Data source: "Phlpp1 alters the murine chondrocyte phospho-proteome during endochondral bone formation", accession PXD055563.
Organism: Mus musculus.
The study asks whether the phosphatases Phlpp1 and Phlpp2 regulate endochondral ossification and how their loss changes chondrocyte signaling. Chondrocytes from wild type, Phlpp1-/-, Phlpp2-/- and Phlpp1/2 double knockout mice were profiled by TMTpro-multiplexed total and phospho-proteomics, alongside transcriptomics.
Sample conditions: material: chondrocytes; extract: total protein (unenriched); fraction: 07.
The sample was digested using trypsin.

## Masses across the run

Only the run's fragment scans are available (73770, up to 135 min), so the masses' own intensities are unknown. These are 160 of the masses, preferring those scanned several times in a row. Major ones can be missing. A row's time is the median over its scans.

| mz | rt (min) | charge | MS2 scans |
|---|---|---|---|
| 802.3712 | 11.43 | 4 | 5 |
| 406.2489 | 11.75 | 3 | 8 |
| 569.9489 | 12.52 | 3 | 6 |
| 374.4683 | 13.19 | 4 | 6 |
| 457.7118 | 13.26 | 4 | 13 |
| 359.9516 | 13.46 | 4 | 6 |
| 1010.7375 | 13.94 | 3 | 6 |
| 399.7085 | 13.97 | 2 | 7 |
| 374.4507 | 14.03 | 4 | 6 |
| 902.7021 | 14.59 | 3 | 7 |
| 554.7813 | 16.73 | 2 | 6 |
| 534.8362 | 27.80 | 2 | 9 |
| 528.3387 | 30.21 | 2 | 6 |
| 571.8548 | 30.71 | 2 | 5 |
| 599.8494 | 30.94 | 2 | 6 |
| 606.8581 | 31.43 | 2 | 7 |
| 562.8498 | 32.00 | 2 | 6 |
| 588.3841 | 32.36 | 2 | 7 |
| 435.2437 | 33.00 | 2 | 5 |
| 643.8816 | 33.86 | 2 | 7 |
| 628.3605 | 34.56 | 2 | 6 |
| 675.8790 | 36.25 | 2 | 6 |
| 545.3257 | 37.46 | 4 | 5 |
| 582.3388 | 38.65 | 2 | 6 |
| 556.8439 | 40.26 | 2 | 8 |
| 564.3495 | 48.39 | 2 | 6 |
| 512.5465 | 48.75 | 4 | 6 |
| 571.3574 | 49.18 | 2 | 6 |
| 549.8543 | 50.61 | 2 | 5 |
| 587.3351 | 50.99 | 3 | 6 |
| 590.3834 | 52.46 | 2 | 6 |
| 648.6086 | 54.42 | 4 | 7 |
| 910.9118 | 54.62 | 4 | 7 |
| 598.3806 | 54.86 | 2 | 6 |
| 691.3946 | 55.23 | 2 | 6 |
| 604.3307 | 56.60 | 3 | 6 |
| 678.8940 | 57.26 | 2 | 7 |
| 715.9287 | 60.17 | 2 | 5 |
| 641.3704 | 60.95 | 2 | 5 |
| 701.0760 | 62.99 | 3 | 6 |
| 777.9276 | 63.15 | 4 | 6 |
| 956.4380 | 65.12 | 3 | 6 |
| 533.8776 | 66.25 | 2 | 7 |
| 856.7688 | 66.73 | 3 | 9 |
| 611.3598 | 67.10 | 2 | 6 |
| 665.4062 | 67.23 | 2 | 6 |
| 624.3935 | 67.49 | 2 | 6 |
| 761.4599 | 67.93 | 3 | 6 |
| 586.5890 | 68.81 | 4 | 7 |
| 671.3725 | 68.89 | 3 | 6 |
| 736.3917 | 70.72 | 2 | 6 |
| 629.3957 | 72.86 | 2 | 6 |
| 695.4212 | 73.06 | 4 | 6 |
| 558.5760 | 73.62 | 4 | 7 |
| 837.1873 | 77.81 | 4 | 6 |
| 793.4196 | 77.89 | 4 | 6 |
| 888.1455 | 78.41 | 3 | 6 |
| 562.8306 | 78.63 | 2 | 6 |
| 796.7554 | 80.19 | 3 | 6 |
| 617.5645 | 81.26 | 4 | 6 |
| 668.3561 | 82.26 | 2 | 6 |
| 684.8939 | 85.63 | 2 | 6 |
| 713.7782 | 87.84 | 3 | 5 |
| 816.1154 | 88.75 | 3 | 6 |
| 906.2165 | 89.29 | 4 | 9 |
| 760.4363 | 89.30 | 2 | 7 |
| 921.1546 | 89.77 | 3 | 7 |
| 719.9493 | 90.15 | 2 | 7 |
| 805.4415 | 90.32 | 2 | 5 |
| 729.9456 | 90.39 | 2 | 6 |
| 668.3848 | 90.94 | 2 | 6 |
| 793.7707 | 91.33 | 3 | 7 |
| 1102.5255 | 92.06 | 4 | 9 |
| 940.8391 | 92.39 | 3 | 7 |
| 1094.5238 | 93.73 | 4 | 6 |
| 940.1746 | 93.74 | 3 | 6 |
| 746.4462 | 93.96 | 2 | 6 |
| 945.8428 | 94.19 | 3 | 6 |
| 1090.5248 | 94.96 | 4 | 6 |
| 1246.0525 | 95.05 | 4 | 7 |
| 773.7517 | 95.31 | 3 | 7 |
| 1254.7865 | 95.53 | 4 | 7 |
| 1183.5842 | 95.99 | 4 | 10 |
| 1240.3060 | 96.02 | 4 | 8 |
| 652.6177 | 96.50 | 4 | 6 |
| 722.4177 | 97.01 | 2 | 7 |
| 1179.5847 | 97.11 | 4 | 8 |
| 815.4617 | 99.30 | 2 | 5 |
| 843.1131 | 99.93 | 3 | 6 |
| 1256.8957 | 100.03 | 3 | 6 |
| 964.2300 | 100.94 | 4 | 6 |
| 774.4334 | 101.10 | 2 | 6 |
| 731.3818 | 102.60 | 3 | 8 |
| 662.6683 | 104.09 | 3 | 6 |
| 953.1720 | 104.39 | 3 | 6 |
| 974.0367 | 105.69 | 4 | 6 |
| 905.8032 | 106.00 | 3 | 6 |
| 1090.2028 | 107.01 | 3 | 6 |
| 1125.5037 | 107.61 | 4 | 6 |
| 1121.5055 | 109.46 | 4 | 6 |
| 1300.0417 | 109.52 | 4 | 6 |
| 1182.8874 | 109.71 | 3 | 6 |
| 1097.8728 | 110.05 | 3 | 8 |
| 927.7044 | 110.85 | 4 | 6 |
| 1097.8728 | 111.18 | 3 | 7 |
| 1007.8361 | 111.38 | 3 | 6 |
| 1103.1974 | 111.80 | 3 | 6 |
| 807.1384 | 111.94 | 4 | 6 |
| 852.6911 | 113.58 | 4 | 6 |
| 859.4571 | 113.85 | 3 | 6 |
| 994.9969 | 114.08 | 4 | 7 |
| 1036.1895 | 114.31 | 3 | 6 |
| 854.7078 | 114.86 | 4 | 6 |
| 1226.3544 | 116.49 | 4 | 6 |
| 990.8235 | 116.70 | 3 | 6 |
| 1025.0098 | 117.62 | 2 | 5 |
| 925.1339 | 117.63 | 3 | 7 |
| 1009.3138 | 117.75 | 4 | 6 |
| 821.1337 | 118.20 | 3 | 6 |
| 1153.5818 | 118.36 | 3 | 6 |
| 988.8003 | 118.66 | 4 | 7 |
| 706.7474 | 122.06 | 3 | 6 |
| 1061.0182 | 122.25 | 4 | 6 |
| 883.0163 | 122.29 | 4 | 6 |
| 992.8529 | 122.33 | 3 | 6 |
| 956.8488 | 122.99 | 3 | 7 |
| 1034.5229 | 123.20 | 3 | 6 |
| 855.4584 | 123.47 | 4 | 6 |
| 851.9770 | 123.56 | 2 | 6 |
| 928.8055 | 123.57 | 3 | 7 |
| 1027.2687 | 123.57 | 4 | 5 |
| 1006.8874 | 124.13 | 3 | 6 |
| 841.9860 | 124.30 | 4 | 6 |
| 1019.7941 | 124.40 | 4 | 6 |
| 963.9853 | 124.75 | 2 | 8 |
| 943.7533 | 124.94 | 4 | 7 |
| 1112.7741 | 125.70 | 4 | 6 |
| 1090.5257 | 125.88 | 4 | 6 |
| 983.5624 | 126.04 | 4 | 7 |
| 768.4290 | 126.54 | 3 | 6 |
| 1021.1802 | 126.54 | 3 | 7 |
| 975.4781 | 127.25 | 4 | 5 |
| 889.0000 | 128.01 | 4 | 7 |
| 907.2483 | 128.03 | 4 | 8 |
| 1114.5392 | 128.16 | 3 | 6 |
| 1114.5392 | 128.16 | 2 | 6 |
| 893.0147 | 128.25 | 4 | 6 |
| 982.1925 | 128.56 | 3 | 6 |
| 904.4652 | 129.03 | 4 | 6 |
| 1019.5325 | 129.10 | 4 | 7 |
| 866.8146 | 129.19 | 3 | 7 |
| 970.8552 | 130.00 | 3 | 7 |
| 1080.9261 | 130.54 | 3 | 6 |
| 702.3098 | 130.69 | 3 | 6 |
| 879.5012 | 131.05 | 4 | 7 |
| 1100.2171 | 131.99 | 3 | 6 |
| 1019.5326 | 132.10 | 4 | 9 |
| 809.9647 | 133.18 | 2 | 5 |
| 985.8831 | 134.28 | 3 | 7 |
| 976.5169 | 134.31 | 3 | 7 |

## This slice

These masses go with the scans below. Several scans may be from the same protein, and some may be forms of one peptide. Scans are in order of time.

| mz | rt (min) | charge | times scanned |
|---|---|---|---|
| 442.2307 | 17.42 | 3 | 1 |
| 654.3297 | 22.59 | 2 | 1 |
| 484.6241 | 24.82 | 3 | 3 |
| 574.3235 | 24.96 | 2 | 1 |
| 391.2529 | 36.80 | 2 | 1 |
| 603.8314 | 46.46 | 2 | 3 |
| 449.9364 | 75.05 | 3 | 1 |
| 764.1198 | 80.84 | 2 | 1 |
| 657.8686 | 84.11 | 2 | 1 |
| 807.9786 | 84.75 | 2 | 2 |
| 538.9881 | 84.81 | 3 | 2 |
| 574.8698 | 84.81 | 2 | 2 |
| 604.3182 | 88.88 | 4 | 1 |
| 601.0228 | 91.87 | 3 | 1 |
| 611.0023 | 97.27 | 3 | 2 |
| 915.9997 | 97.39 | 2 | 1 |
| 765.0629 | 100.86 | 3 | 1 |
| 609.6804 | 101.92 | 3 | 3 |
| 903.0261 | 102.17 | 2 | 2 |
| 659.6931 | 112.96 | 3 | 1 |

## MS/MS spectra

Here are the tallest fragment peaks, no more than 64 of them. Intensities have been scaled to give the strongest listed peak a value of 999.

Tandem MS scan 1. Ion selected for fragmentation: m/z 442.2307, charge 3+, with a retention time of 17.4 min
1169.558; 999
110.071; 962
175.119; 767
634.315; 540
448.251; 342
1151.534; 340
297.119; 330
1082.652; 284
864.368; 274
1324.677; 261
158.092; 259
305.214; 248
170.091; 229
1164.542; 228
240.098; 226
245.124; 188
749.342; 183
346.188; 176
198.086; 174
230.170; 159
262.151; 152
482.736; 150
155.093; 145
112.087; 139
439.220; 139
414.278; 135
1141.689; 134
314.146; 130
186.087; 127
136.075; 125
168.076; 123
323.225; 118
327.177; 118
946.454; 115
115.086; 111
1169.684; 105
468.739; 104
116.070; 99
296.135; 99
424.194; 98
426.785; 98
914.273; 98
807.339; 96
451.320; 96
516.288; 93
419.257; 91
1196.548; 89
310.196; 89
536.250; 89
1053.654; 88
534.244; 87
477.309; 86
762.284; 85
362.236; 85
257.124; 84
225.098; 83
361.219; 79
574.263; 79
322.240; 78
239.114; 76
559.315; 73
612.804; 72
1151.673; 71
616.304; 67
Candidate sequences:
  [TMTpro]-RDDGESVSR (firm)
Source protein: Processing of 1, ribonuclease P/MRP family, (S. cerevisiae) (Pop1, Q8K205)
Peak annotations: 112.087 imm. R-NH3; 158.092 y1-NH3; 175.119 y1; 245.124 y2-NH3; 262.151 y2; 305.214 intact tag; 346.188 b3^2; 361.219 y3; 439.220 b5^2; 448.251 y4; 482.736 b6^2; 559.315 b2-NH3; 616.304 y6-H2O; 634.315 y6; 749.342 y7; 864.368 y8; 946.454 b6-H2O; 1324.677 prec

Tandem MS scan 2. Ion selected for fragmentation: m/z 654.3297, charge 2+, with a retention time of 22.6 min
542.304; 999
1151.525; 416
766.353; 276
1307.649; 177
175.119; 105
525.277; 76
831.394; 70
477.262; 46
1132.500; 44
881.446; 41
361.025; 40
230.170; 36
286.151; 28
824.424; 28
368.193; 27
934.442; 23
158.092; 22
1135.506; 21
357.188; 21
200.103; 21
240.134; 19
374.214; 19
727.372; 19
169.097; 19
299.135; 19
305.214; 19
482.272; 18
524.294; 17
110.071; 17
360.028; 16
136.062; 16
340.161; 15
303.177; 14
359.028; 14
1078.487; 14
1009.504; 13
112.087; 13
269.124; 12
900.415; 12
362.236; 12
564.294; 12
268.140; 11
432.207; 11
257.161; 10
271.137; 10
Candidate sequences:
  [TMTpro]-GDSSDPAAQR (firm)
Source protein: Transcription termination factor 2 (Ttf2, Q5NC05)
Peak annotations: 112.087 imm. R-NH3; 158.092 y1-NH3; 169.097 internal PA; 175.119 y1; 200.103 internal AQ; 240.134 internal PAA; 286.151 y2-NH3; 303.177 y2; 305.214 intact tag; 357.188 y3-NH3; 362.236 b1; 368.193 internal PAAQ; 374.214 y3; 477.262 b2; 525.277 y5-NH3; 542.304 y5; 564.294 b3; 766.353 b5; 831.394 y8; 934.442 b7; 1307.649 prec

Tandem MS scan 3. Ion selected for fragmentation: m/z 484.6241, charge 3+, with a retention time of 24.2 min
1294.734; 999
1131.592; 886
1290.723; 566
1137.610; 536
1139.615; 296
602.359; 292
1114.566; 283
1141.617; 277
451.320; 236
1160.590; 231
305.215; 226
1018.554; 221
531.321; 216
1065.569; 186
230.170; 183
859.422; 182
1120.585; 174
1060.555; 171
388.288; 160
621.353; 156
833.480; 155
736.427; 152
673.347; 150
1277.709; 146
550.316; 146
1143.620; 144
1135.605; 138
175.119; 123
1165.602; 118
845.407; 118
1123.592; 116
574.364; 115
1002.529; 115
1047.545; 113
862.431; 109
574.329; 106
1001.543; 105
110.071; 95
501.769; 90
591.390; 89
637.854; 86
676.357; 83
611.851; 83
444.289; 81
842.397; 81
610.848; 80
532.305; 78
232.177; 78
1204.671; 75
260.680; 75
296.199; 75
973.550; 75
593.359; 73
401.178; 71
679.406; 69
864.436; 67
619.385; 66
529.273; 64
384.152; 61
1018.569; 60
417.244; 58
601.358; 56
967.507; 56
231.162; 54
Candidate sequences:
  [TMTpro]-RSAPGGGNK[TMTpro] (good)
Source protein: Nucleophosmin (Npm1, Q61937)
Peak annotations: 231.162 b1^2; 305.215 intact tag; 417.244 y6^2; 451.320 y1; 531.321 b2-NH3; 591.390 a3; 602.359 b3-NH3; 619.385 b3; 679.406 y4; 736.427 y5; 833.480 y6; 973.550 a8; 1001.543 b8

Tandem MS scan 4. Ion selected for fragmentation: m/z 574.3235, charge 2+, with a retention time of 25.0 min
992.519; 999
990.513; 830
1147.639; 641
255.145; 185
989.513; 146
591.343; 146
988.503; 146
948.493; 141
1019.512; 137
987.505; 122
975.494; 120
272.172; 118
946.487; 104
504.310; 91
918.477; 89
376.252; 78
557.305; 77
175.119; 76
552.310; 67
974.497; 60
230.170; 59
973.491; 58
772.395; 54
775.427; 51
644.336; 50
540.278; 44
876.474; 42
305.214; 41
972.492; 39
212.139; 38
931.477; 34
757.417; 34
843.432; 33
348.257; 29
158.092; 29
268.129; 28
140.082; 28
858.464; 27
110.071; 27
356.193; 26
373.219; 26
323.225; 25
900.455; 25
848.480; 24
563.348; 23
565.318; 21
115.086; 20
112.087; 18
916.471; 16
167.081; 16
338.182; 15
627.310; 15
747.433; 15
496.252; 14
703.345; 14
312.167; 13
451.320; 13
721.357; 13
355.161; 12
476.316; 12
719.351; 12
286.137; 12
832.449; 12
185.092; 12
Candidate sequences:
  [TMTpro]-AQSPSTPR (firm)
Source protein: KN motif and ankyrin repeat domains 1 (Kank1, E9Q238)
Peak annotations: 112.087 imm. R-NH3; 158.092 y1-NH3; 175.119 y1; 255.145 y2-NH3; 268.129 internal PST-H2O; 272.172 y2; 286.137 internal PST; 305.214 intact tag; 348.257 a1; 356.193 y3-NH3; 373.219 y3; 376.252 b1; 476.316 a2; 504.310 b2; 540.278 y5-NH3; 557.305 y5; 563.348 a3; 565.318 prec-H2O^2; 591.343 b3; 627.310 y6-NH3; 644.336 y6; 747.433 a5; 757.417 b5-H2O; 772.395 y7; 775.427 b5; 848.480 a6; 858.464 b6-H2O; 876.474 b6; 1147.639 prec

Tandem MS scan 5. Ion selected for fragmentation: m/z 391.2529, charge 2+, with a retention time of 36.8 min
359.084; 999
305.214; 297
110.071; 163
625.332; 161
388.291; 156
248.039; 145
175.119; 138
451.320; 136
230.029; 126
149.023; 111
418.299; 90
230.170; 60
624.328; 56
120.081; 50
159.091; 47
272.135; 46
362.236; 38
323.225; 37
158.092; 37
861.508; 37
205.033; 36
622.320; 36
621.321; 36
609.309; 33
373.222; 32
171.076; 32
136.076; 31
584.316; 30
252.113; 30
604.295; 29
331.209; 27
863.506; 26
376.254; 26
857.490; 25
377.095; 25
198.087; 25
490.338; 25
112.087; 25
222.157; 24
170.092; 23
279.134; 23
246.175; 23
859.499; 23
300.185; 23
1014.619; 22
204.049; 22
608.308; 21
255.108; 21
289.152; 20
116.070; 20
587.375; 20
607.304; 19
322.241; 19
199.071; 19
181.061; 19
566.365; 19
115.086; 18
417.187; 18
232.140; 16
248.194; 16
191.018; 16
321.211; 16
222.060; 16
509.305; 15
Candidate sequences: unidentified

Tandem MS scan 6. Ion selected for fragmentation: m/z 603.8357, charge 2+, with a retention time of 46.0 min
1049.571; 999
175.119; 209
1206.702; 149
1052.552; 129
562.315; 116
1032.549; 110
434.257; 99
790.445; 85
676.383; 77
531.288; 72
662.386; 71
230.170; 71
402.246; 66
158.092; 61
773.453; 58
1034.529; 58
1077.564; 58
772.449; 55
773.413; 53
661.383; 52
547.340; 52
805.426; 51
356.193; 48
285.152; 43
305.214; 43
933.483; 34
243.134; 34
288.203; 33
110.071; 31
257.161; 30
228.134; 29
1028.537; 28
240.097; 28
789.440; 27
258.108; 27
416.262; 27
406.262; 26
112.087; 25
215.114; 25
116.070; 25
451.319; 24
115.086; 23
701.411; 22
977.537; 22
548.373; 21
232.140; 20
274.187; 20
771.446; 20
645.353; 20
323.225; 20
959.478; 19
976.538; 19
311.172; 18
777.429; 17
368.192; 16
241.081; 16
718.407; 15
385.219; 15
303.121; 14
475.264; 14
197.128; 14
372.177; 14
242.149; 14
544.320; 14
Candidate sequences:
  [TMTpro]-ELEEQVR (firm)
Source protein: KN motif and ankyrin repeat domains 1 (Kank1, E9Q238)
Peak annotations: 112.087 imm. R-NH3; 158.092 y1-NH3; 175.119 y1; 257.161 y2-NH3; 274.187 y2; 305.214 intact tag; 372.177 internal LEE; 385.219 y3-NH3; 402.246 y3; 406.262 a1; 434.257 b1; 531.288 y4; 547.340 b2; 676.383 b3; 773.413 y6; 777.429 a4; 805.426 b4; 933.483 b5; 1032.549 b6
Apparently also in the isolation window: [TMTpro]-EAGVQIAGR [z=2] - 232.140 y2; 416.262 y4; 544.320 y5; 562.315 b3; 661.383 b4; 771.446 y8; 789.440 b5

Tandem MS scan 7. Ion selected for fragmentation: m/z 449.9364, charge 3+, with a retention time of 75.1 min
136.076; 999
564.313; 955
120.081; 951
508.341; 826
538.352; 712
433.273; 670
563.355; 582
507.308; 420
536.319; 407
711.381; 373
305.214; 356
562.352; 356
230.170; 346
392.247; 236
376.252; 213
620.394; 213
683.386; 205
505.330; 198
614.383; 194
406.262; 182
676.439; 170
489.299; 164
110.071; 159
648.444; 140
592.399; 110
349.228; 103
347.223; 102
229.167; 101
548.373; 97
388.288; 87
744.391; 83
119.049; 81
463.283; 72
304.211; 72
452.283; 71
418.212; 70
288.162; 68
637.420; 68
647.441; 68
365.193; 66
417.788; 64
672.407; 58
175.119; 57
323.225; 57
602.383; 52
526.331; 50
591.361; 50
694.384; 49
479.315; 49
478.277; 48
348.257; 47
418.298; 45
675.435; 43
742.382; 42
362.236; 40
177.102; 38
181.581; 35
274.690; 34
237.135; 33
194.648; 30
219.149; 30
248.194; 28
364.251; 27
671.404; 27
Candidate sequences:
  [TMTpro]-AGMFVSK[TMTpro] (good)
Source protein: Methionine--tRNA ligase, cytoplasmic (Mars1, Q68FL6)
Peak annotations: 120.081 imm. F; 305.214 intact tag; 348.257 a1; 376.252 b1; 433.273 b2; 536.319 a3; 538.352 y2; 564.313 b3; 620.394 y3-NH3; 637.420 y3; 683.386 a4; 711.381 b4

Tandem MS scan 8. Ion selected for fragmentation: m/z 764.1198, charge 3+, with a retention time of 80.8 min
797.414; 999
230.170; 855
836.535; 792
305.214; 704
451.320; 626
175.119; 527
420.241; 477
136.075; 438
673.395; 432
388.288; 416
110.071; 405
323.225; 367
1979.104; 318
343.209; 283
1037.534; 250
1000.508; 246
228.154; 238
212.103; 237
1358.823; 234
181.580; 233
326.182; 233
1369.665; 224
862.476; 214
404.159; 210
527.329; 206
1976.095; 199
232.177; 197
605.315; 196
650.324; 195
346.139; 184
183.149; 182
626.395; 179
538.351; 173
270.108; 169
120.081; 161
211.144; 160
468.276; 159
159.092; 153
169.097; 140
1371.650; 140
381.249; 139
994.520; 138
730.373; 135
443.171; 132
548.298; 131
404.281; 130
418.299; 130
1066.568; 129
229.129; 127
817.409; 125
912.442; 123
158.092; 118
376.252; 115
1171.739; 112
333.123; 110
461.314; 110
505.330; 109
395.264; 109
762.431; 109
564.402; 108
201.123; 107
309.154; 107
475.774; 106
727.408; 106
Candidate sequences:
  [TMTpro]-DQLDSTGK[TMTpro]PLVALPAR picked at isotope +1 (good)
Source protein: Transcription termination factor 2 (Ttf2, Q5NC05)
Peak annotations: 158.092 y1-NH3; 175.119 y1; 229.129 y2-NH3; 305.214 intact tag; 326.182 y3-NH3; 343.209 y3; 381.249 internal PLVA; 420.241 b1; 527.329 y5; 548.298 b2; 626.395 y6; 727.408 b8^2; 836.535 y8

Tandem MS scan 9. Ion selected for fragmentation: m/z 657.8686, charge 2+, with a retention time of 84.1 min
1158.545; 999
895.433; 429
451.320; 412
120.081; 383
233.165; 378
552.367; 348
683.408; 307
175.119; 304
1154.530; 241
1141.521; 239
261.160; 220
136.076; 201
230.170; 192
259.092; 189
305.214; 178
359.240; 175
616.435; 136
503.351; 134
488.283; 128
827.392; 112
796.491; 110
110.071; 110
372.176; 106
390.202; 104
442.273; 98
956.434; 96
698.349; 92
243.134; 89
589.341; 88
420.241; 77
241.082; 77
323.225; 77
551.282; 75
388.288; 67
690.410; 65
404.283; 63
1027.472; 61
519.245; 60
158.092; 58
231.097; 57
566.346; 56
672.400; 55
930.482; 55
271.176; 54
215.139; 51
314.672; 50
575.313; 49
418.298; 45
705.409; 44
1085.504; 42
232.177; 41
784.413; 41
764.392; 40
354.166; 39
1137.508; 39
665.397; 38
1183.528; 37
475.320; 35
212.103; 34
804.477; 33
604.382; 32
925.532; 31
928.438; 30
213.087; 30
Candidate sequences:
  FLEEIMTK[TMTpro] (firm)
Source protein: Inosine-5'-monophosphate dehydrogenase 2 (Impdh2, P24547)
Peak annotations: 120.081 imm. F; 233.165 a2; 261.160 b2; 305.214 intact tag; 354.166 internal LEE-H2O; 372.176 internal LEE; 390.202 b3; 451.320 y1; 519.245 b4; 552.367 y2; 665.397 y3-H2O; 683.408 y3; 796.491 y4; 925.532 y5

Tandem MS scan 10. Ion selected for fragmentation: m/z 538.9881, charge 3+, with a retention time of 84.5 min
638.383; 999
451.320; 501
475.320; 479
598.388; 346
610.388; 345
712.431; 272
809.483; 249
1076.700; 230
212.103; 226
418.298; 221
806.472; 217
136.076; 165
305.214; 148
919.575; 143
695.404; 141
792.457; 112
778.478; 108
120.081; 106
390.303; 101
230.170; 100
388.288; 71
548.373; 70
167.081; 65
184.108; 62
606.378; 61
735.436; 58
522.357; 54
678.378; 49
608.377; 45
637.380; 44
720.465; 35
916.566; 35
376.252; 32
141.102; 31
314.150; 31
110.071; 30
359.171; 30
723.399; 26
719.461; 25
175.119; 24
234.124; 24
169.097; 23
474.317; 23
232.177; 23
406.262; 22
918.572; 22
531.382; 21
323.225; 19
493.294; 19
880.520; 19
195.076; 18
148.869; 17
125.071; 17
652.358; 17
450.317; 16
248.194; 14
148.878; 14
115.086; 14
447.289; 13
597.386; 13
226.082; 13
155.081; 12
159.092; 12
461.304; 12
Candidate sequences:
  [TMTpro]-IGYPAPNFK[TMTpro] (firm)
Source protein: Peroxiredoxin-1 (Prdx1, P35700)
Peak annotations: 120.081 imm. F; 136.076 imm. Y; 141.102 internal PA-CO; 169.097 internal PA; 184.108 internal PN-CO; 212.103 internal PN; 305.214 intact tag; 359.171 internal PNF; 390.303 a1; 418.298 b1; 451.320 y1; 475.320 b2; 598.388 y2; 610.388 a3; 638.383 b3; 695.404 y3-NH3; 712.431 y3; 735.436 b4; 778.478 a5; 792.457 y4-NH3; 806.472 b5; 809.483 y4; 880.520 y5

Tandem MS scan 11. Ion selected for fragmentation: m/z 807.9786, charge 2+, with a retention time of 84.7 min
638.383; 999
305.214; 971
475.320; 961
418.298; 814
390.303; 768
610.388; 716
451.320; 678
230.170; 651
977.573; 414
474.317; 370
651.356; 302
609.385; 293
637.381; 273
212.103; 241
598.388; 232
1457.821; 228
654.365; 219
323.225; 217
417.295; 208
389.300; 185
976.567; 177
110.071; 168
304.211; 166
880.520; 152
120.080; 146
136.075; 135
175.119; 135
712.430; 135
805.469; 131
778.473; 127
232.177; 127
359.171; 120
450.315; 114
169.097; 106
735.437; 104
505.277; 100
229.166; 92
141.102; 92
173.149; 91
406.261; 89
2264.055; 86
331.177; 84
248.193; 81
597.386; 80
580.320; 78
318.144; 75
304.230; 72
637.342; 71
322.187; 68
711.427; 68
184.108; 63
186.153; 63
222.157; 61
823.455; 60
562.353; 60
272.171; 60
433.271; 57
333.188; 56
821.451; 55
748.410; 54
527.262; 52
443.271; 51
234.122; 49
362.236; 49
Same neutral mass as scan 10, in a different charge state and at about the same time. The peaks in common include that scan's b1, b2, b3, b4, y1, y2, y3 and y5.
Candidate sequences:
  [TMTpro]-IGYPAPNFK[TMTpro] (firm)
Source protein: Peroxiredoxin-1 (Prdx1, P35700)
Peak annotations: 120.080 imm. F; 136.075 imm. Y; 141.102 internal PA-CO; 169.097 internal PA; 184.108 internal PN-CO; 212.103 internal PN; 305.214 intact tag; 318.144 internal GYP; 359.171 internal PNF; 390.303 a1; 418.298 b1; 451.320 y1; 475.320 b2; 527.262 internal PAPNF; 598.388 y2; 610.388 a3; 638.383 b3; 712.430 y3; 735.437 b4; 880.520 y5; 977.573 y6

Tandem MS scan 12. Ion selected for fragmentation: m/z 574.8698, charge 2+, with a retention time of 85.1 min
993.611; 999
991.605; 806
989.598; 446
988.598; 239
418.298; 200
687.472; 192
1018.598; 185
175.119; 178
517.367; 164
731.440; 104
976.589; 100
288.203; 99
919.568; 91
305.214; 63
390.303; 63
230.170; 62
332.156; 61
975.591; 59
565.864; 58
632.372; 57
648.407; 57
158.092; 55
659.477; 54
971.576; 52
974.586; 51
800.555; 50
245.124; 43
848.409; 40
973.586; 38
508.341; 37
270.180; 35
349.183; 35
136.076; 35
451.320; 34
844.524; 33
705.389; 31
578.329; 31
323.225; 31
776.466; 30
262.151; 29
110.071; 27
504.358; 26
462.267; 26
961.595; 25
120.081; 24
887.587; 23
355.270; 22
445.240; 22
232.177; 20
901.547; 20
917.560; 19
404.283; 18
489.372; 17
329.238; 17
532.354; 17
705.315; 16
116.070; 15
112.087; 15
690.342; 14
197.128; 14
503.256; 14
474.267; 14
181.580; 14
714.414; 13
Candidate sequences:
  [TMTpro]-LVGIISSR (firm)
Source protein: Inosine-5'-monophosphate dehydrogenase 2 (Impdh2, P24547)
Peak annotations: 112.087 imm. R-NH3; 158.092 y1-NH3; 175.119 y1; 245.124 y2-NH3; 262.151 y2; 270.180 internal VGI; 305.214 intact tag; 332.156 y3-NH3; 349.183 y3; 390.303 a1; 418.298 b1; 445.240 y4-NH3; 462.267 y4; 489.372 a2; 517.367 b2; 565.864 prec-H2O^2; 632.372 y6; 659.477 a4; 687.472 b4; 714.414 y7-NH3; 731.440 y7; 800.555 b5; 887.587 b6
Apparently also in the isolation window: [TMTpro]-LVMQVSATDADIR [z=3] - 288.203 y2; 474.267 y4; 648.407 b3; 690.342 y6; 776.466 b4; 848.409 y8

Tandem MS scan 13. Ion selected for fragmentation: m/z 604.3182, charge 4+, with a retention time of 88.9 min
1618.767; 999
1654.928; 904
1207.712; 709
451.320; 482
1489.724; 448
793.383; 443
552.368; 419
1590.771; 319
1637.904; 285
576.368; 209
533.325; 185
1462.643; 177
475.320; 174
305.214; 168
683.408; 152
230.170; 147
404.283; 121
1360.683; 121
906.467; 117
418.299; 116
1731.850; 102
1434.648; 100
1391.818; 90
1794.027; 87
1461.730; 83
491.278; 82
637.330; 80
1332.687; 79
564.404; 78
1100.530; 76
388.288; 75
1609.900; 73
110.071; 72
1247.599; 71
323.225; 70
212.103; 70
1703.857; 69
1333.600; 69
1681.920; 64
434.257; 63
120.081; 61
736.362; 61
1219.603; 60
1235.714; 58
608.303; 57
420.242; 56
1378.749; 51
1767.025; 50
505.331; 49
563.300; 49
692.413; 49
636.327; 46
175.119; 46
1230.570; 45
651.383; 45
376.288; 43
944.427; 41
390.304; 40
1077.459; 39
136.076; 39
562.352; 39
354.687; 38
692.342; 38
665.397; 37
Relative to scan 9, this peptide measures about 1099.52 Da heavier. The peaks in common include that scan's y1, y2 and y3. Moved by the same mass: that scan's b2 to 1360.683 (b8 here), b3 to 1489.724 (b9 here), b4 to 1618.767 (b10 here).
Candidate sequences:
  [TMTpro]-EEEHDRFLEEIMTK[TMTpro] (firm)
Source protein: Inosine-5'-monophosphate dehydrogenase 2 (Impdh2, P24547)
Peak annotations: 110.071 imm. H; 120.081 imm. F; 305.214 intact tag; 434.257 b1; 451.320 y1; 552.368 y2; 563.300 b2; 665.397 y3-H2O; 683.408 y3; 692.342 b3; 736.362 b9-H2O^2; 944.427 b5; 1100.530 b6; 1219.603 a7; 1230.570 b7-NH3; 1247.599 b7; 1332.687 a8; 1360.683 b8; 1461.730 a9; 1489.724 b9; 1590.771 a10; 1618.767 b10; 1703.857 a11; 1731.850 b11

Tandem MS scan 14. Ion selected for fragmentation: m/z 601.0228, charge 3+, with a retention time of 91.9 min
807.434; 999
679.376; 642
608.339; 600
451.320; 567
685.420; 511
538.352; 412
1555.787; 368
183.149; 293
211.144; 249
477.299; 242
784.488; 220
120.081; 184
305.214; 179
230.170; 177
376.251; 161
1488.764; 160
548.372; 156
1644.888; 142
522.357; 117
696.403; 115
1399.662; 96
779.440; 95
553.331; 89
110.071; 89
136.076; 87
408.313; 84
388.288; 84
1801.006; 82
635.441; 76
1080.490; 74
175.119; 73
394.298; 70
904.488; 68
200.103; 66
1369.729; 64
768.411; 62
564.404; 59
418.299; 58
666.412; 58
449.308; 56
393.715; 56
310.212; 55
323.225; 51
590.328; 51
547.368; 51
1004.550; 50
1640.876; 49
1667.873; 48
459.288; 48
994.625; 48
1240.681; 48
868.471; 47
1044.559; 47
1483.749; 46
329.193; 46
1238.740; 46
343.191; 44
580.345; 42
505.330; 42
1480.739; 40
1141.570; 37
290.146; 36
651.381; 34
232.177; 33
Candidate sequences:
  [TMTpro]-ATMAQPLVFSK[TMTpro] (firm)
Source protein: KN motif and ankyrin repeat domains 1 (Kank1, E9Q238)
Peak annotations: 120.081 imm. F; 183.149 internal PL-CO; 200.103 internal AQ; 211.144 internal PL; 305.214 intact tag; 310.212 internal PLV; 376.251 b1; 449.308 a2; 451.320 y1; 459.288 b2-H2O; 477.299 b2; 538.352 y2; 553.331 y7-NH3^2; 580.345 a3; 590.328 b3-H2O; 608.339 b3; 651.381 a4; 679.376 b4; 685.420 y3; 779.440 a5; 784.488 y4; 807.434 b5; 904.488 b6; 994.625 y6

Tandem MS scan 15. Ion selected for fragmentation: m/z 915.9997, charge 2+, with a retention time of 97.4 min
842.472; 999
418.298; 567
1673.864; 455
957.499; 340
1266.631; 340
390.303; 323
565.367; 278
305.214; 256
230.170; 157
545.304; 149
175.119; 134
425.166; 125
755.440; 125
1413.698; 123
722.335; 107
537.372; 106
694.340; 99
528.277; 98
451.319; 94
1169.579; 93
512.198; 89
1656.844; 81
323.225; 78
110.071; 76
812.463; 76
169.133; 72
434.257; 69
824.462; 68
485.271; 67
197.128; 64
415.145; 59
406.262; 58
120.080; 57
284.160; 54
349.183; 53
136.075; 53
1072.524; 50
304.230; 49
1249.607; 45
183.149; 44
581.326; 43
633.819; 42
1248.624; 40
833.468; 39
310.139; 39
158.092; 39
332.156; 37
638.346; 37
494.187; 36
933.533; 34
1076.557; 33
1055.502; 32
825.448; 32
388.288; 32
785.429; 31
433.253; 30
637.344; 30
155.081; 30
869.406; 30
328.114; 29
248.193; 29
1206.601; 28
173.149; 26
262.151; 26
Candidate sequences:
  [TMTpro]-LFPPDDSPLPVSSR (firm)
Source protein: Serine and arginine-rich splicing factor 11 (Srsf11, E9Q6E5)
Peak annotations: 120.080 imm. F; 158.092 y1-NH3; 169.133 internal PV-CO; 175.119 y1; 197.128 internal PV; 262.151 y2; 284.160 internal PVS; 305.214 intact tag; 310.139 internal PPD; 328.114 internal PDD; 332.156 y3-NH3; 349.183 y3; 390.303 a1; 415.145 internal PDDS; 418.298 b1; 425.166 internal PPDD; 512.198 internal PPDDS; 528.277 y5-NH3; 537.372 a2; 545.304 y5; 565.367 b2; 581.326 internal PLPVSS; 633.819 y12^2; 755.440 y7; 824.462 y8-H2O; 825.448 y8-NH3; 842.472 y8; 957.499 y9; 1055.502 y10-NH3; 1072.524 y10; 1076.557 b7; 1169.579 y11; 1248.624 y12-H2O; 1249.607 y12-NH3; 1266.631 y12; 1413.698 y13

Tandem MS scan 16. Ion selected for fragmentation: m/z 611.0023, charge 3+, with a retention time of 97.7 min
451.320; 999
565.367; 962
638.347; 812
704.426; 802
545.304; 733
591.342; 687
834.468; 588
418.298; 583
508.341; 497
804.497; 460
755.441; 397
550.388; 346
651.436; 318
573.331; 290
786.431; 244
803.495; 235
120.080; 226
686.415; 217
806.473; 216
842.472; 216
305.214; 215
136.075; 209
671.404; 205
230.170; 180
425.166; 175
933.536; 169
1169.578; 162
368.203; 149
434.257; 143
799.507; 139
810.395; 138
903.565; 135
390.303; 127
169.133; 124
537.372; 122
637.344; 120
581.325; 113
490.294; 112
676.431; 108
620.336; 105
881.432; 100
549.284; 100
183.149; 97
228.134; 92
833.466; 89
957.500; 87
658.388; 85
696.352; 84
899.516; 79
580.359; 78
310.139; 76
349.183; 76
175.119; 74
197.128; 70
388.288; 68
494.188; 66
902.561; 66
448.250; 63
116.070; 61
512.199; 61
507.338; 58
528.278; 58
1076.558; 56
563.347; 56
The same neutral mass as scan 15, at another charge and at about the same time. Shared peaks include that scan's b7, y1, y3, y5, y7, y8, y9 and y11.
Candidate sequences:
  [TMTpro]-LFPPDDSPLPVSSR (firm)
Source protein: Serine and arginine-rich splicing factor 11 (Srsf11, E9Q6E5)
Peak annotations: 120.080 imm. F; 175.119 y1; 305.214 intact tag; 310.139 internal PPD; 349.183 y3; 390.303 a1; 418.298 b1; 425.166 internal PPDD; 448.250 y4; 512.199 internal PPDDS; 528.278 y5-NH3; 537.372 a2; 545.304 y5; 565.367 b2; 658.388 y6; 755.441 y7; 842.472 y8; 957.500 y9; 1076.558 b7; 1169.578 y11
Apparently also in the isolation window: [TMTpro]-EFGPVVIDYGK[TMTpro] [z=3] - 451.320 y1; 508.341 y2; 581.325 b2; 638.347 b3; 671.404 y3; 786.431 y4; 834.468 b5; 899.516 y5; 933.536 b6

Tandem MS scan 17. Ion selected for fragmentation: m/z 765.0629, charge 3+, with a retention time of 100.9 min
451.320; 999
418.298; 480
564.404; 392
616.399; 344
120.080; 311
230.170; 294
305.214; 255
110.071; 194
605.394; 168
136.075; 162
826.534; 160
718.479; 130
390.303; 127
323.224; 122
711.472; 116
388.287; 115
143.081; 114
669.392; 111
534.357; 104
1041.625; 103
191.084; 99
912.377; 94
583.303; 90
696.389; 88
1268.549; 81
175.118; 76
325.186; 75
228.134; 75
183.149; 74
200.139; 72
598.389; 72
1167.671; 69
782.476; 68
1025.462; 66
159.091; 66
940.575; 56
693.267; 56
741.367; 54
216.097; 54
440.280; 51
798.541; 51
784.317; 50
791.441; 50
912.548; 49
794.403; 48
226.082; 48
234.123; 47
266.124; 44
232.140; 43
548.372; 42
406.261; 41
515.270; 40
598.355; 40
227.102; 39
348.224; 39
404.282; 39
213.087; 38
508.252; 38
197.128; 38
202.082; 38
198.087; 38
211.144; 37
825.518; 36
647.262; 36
Candidate sequences:
  SMQNWHQLENLSNFIK[TMTpro] (firm)
Source protein: Calponin-2 (Cnn2, Q08093)
Peak annotations: 110.071 imm. H; 120.080 imm. F; 159.091 imm. W; 191.084 a2; 305.214 intact tag; 451.320 y1; 508.252 internal HQLE; 564.404 y2; 647.262 b5; 711.472 y3; 784.317 b6; 825.518 y4; 912.377 b7; 912.548 y5; 1025.462 b8; 1268.549 b10

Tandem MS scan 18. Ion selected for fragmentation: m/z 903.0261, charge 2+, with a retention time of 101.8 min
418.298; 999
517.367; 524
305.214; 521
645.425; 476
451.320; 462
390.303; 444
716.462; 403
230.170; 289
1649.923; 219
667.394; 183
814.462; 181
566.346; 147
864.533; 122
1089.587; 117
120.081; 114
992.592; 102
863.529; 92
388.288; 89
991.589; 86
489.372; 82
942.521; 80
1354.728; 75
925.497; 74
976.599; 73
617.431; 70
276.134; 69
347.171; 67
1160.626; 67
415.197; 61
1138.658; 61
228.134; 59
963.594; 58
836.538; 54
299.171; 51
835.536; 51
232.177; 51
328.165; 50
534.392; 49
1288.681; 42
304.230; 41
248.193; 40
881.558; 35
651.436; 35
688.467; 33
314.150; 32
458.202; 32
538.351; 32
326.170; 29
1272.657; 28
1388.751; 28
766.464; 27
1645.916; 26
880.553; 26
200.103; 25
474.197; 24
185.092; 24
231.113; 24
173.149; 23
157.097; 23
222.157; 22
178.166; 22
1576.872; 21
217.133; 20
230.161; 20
Candidate sequences:
  [TMTpro]-LVQAFQFTDK[TMTpro] (firm)
Source protein: Peroxiredoxin-1 (Prdx1, P35700)
Peak annotations: 120.081 imm. F; 200.103 internal QA; 228.134 internal VQ; 276.134 internal FQ; 299.171 internal VQA; 305.214 intact tag; 347.171 internal QAF; 390.303 a1; 418.298 b1; 451.320 y1; 489.372 a2; 517.367 b2; 566.346 y2; 617.431 a3; 645.425 b3; 667.394 y3; 688.467 a4; 716.462 b4; 814.462 y4; 835.536 a5; 836.538 a5+i; 863.529 b5; 925.497 y5-NH3; 942.521 y5; 963.594 a6; 991.589 b6; 992.592 b6+i; 1089.587 y6; 1138.658 b7; 1160.626 y7; 1288.681 y8; 1354.728 b9

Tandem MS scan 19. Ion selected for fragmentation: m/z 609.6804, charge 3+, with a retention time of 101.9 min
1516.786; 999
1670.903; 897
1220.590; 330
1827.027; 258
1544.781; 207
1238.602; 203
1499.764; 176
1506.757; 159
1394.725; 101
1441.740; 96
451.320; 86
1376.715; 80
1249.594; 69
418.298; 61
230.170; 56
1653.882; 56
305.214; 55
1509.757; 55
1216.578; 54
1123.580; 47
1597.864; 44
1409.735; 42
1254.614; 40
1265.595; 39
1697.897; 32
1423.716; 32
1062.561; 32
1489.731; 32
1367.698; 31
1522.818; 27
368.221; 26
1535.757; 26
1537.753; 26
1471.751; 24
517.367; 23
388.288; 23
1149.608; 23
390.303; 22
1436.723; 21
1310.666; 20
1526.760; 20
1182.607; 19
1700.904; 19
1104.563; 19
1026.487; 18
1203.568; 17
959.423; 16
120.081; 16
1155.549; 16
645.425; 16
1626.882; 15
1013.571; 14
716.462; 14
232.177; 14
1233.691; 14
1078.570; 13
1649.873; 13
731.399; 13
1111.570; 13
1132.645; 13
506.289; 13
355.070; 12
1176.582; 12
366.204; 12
Candidate sequences:
  [TMTpro]-LVQAFQFTDK[TMTpro] plus a sodium ion in place of a proton (+21.982 Da), site not determined (tentative)
Source protein: Peroxiredoxin-1 (Prdx1, P35700), if the peptide is right
Peak annotations: 120.081 imm. F; 305.214 intact tag; 390.303 a1; 418.298 b1; 451.320 y1; 517.367 b2; 645.425 b3; 716.462 b4; 1111.570 y6; 1182.607 y7; 1310.666 y8; 1376.715 b9; 1409.735 y9; 1827.027 prec

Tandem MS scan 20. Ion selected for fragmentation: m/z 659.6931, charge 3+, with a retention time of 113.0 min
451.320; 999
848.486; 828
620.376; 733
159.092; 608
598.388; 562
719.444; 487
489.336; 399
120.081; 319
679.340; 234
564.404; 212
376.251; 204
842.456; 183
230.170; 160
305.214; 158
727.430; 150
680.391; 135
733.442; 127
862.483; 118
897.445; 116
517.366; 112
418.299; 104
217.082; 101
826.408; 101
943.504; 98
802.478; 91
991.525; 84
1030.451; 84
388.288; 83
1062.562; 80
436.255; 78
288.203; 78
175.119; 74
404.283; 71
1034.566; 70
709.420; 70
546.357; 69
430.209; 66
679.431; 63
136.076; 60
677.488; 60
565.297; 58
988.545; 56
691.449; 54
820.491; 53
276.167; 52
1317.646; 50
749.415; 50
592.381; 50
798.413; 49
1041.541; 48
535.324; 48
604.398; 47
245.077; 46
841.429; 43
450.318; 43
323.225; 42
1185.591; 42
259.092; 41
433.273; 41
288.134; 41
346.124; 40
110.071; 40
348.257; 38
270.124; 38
Candidate sequences:
  [TMTpro]-ALMVEWTDEFK[TMTpro] (firm)
Source protein: Signal transducing adapter molecule 1 (Stam, P70297)
Peak annotations: 120.081 imm. F; 159.092 imm. W; 217.082 internal TD; 245.077 internal DE; 270.124 internal WT-H2O; 288.134 internal WT; 305.214 intact tag; 346.124 internal TDE; 348.257 a1; 376.251 b1; 451.320 y1; 489.336 b2; 565.297 y6^2; 592.381 a3; 598.388 y2; 620.376 b3; 691.449 a4; 709.420 y3-H2O; 719.444 b4; 727.430 y3; 820.491 a5; 842.456 y4; 848.486 b5; 943.504 y5; 1034.566 b6
Apparently also in the isolation window: [TMTpro]-LVSEEEALGFFK[TMTpro] [z=3] - 517.366 b2; 604.398 b3; 733.442 b4; 802.478 y4; 862.483 b5; 991.525 b6; 1062.562 b7

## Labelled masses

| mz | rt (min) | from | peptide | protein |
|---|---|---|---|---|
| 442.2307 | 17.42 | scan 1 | [TMTpro]-RDDGESVSR | Pop1 |
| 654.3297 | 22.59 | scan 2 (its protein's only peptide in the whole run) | [TMTpro]-GDSSDPAAQR | Ttf2 (rests on one peptide) |
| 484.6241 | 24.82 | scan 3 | [TMTpro]-RSAPGGGNK[TMTpro] | Npm1 |
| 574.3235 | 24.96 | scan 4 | [TMTpro]-AQSPSTPR | Kank1 |
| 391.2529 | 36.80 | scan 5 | unknown | - |
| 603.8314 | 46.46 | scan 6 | [TMTpro]-ELEEQVR | Kank1 |
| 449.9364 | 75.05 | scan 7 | [TMTpro]-AGMFVSK[TMTpro] | Mars1 |
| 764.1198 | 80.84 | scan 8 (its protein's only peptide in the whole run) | [TMTpro]-DQLDSTGK[TMTpro]PLVALPAR picked at isotope +1 | Ttf2 (rests on one peptide) |
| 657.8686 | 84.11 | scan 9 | FLEEIMTK[TMTpro] | Impdh2 |
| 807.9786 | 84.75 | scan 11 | [TMTpro]-IGYPAPNFK[TMTpro] | Prdx1 |
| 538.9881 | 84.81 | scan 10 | [TMTpro]-IGYPAPNFK[TMTpro] | Prdx1 |
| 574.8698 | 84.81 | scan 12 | [TMTpro]-LVGIISSR | Impdh2 |
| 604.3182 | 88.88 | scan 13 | [TMTpro]-EEEHDRFLEEIMTK[TMTpro] | Impdh2 |
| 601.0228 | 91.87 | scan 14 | [TMTpro]-ATMAQPLVFSK[TMTpro] | Kank1 |
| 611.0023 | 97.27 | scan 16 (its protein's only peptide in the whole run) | [TMTpro]-LFPPDDSPLPVSSR | Srsf11 (rests on one peptide) |
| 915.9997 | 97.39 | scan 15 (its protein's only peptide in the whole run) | [TMTpro]-LFPPDDSPLPVSSR | Srsf11 (rests on one peptide) |
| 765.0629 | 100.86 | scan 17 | SMQNWHQLENLSNFIK[TMTpro] | Cnn2 |
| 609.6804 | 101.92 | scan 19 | [TMTpro]-LVQAFQFTDK[TMTpro] plus a sodium ion in place of a proton (+21.982 Da), site not determined (only a guess) | Prdx1, if the peptide is right |
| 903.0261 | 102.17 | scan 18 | [TMTpro]-LVQAFQFTDK[TMTpro] | Prdx1 |
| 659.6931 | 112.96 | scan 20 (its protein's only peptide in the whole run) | [TMTpro]-ALMVEWTDEFK[TMTpro] | Stam (rests on one peptide) |

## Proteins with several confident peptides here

- Scans 2 and 8: 2 peptides of Transcription termination factor 2 (Ttf2, Q5NC05). These scans cover residues 381-390 and 799-814 of its 1138 residues.
- Scans 4, 6 and 14: 3 peptides of KN motif and ankyrin repeat domains 1 (Kank1, E9Q238). These scans cover residues 276-282, 509-519 and 1337-1344 of its 1360 residues.
- Scans 9, 12 and 13: 3 peptides of Inosine-5'-monophosphate dehydrogenase 2 (Impdh2, P24547). These scans cover residues 154-161 and 168-181 of its 514 residues.
- Scans 10, 11 and 18: 2 peptides of Peroxiredoxin-1 (Prdx1, P35700). These scans cover residues 8-16 and 159-168 of its 199 residues. Scan 19 may belong here too.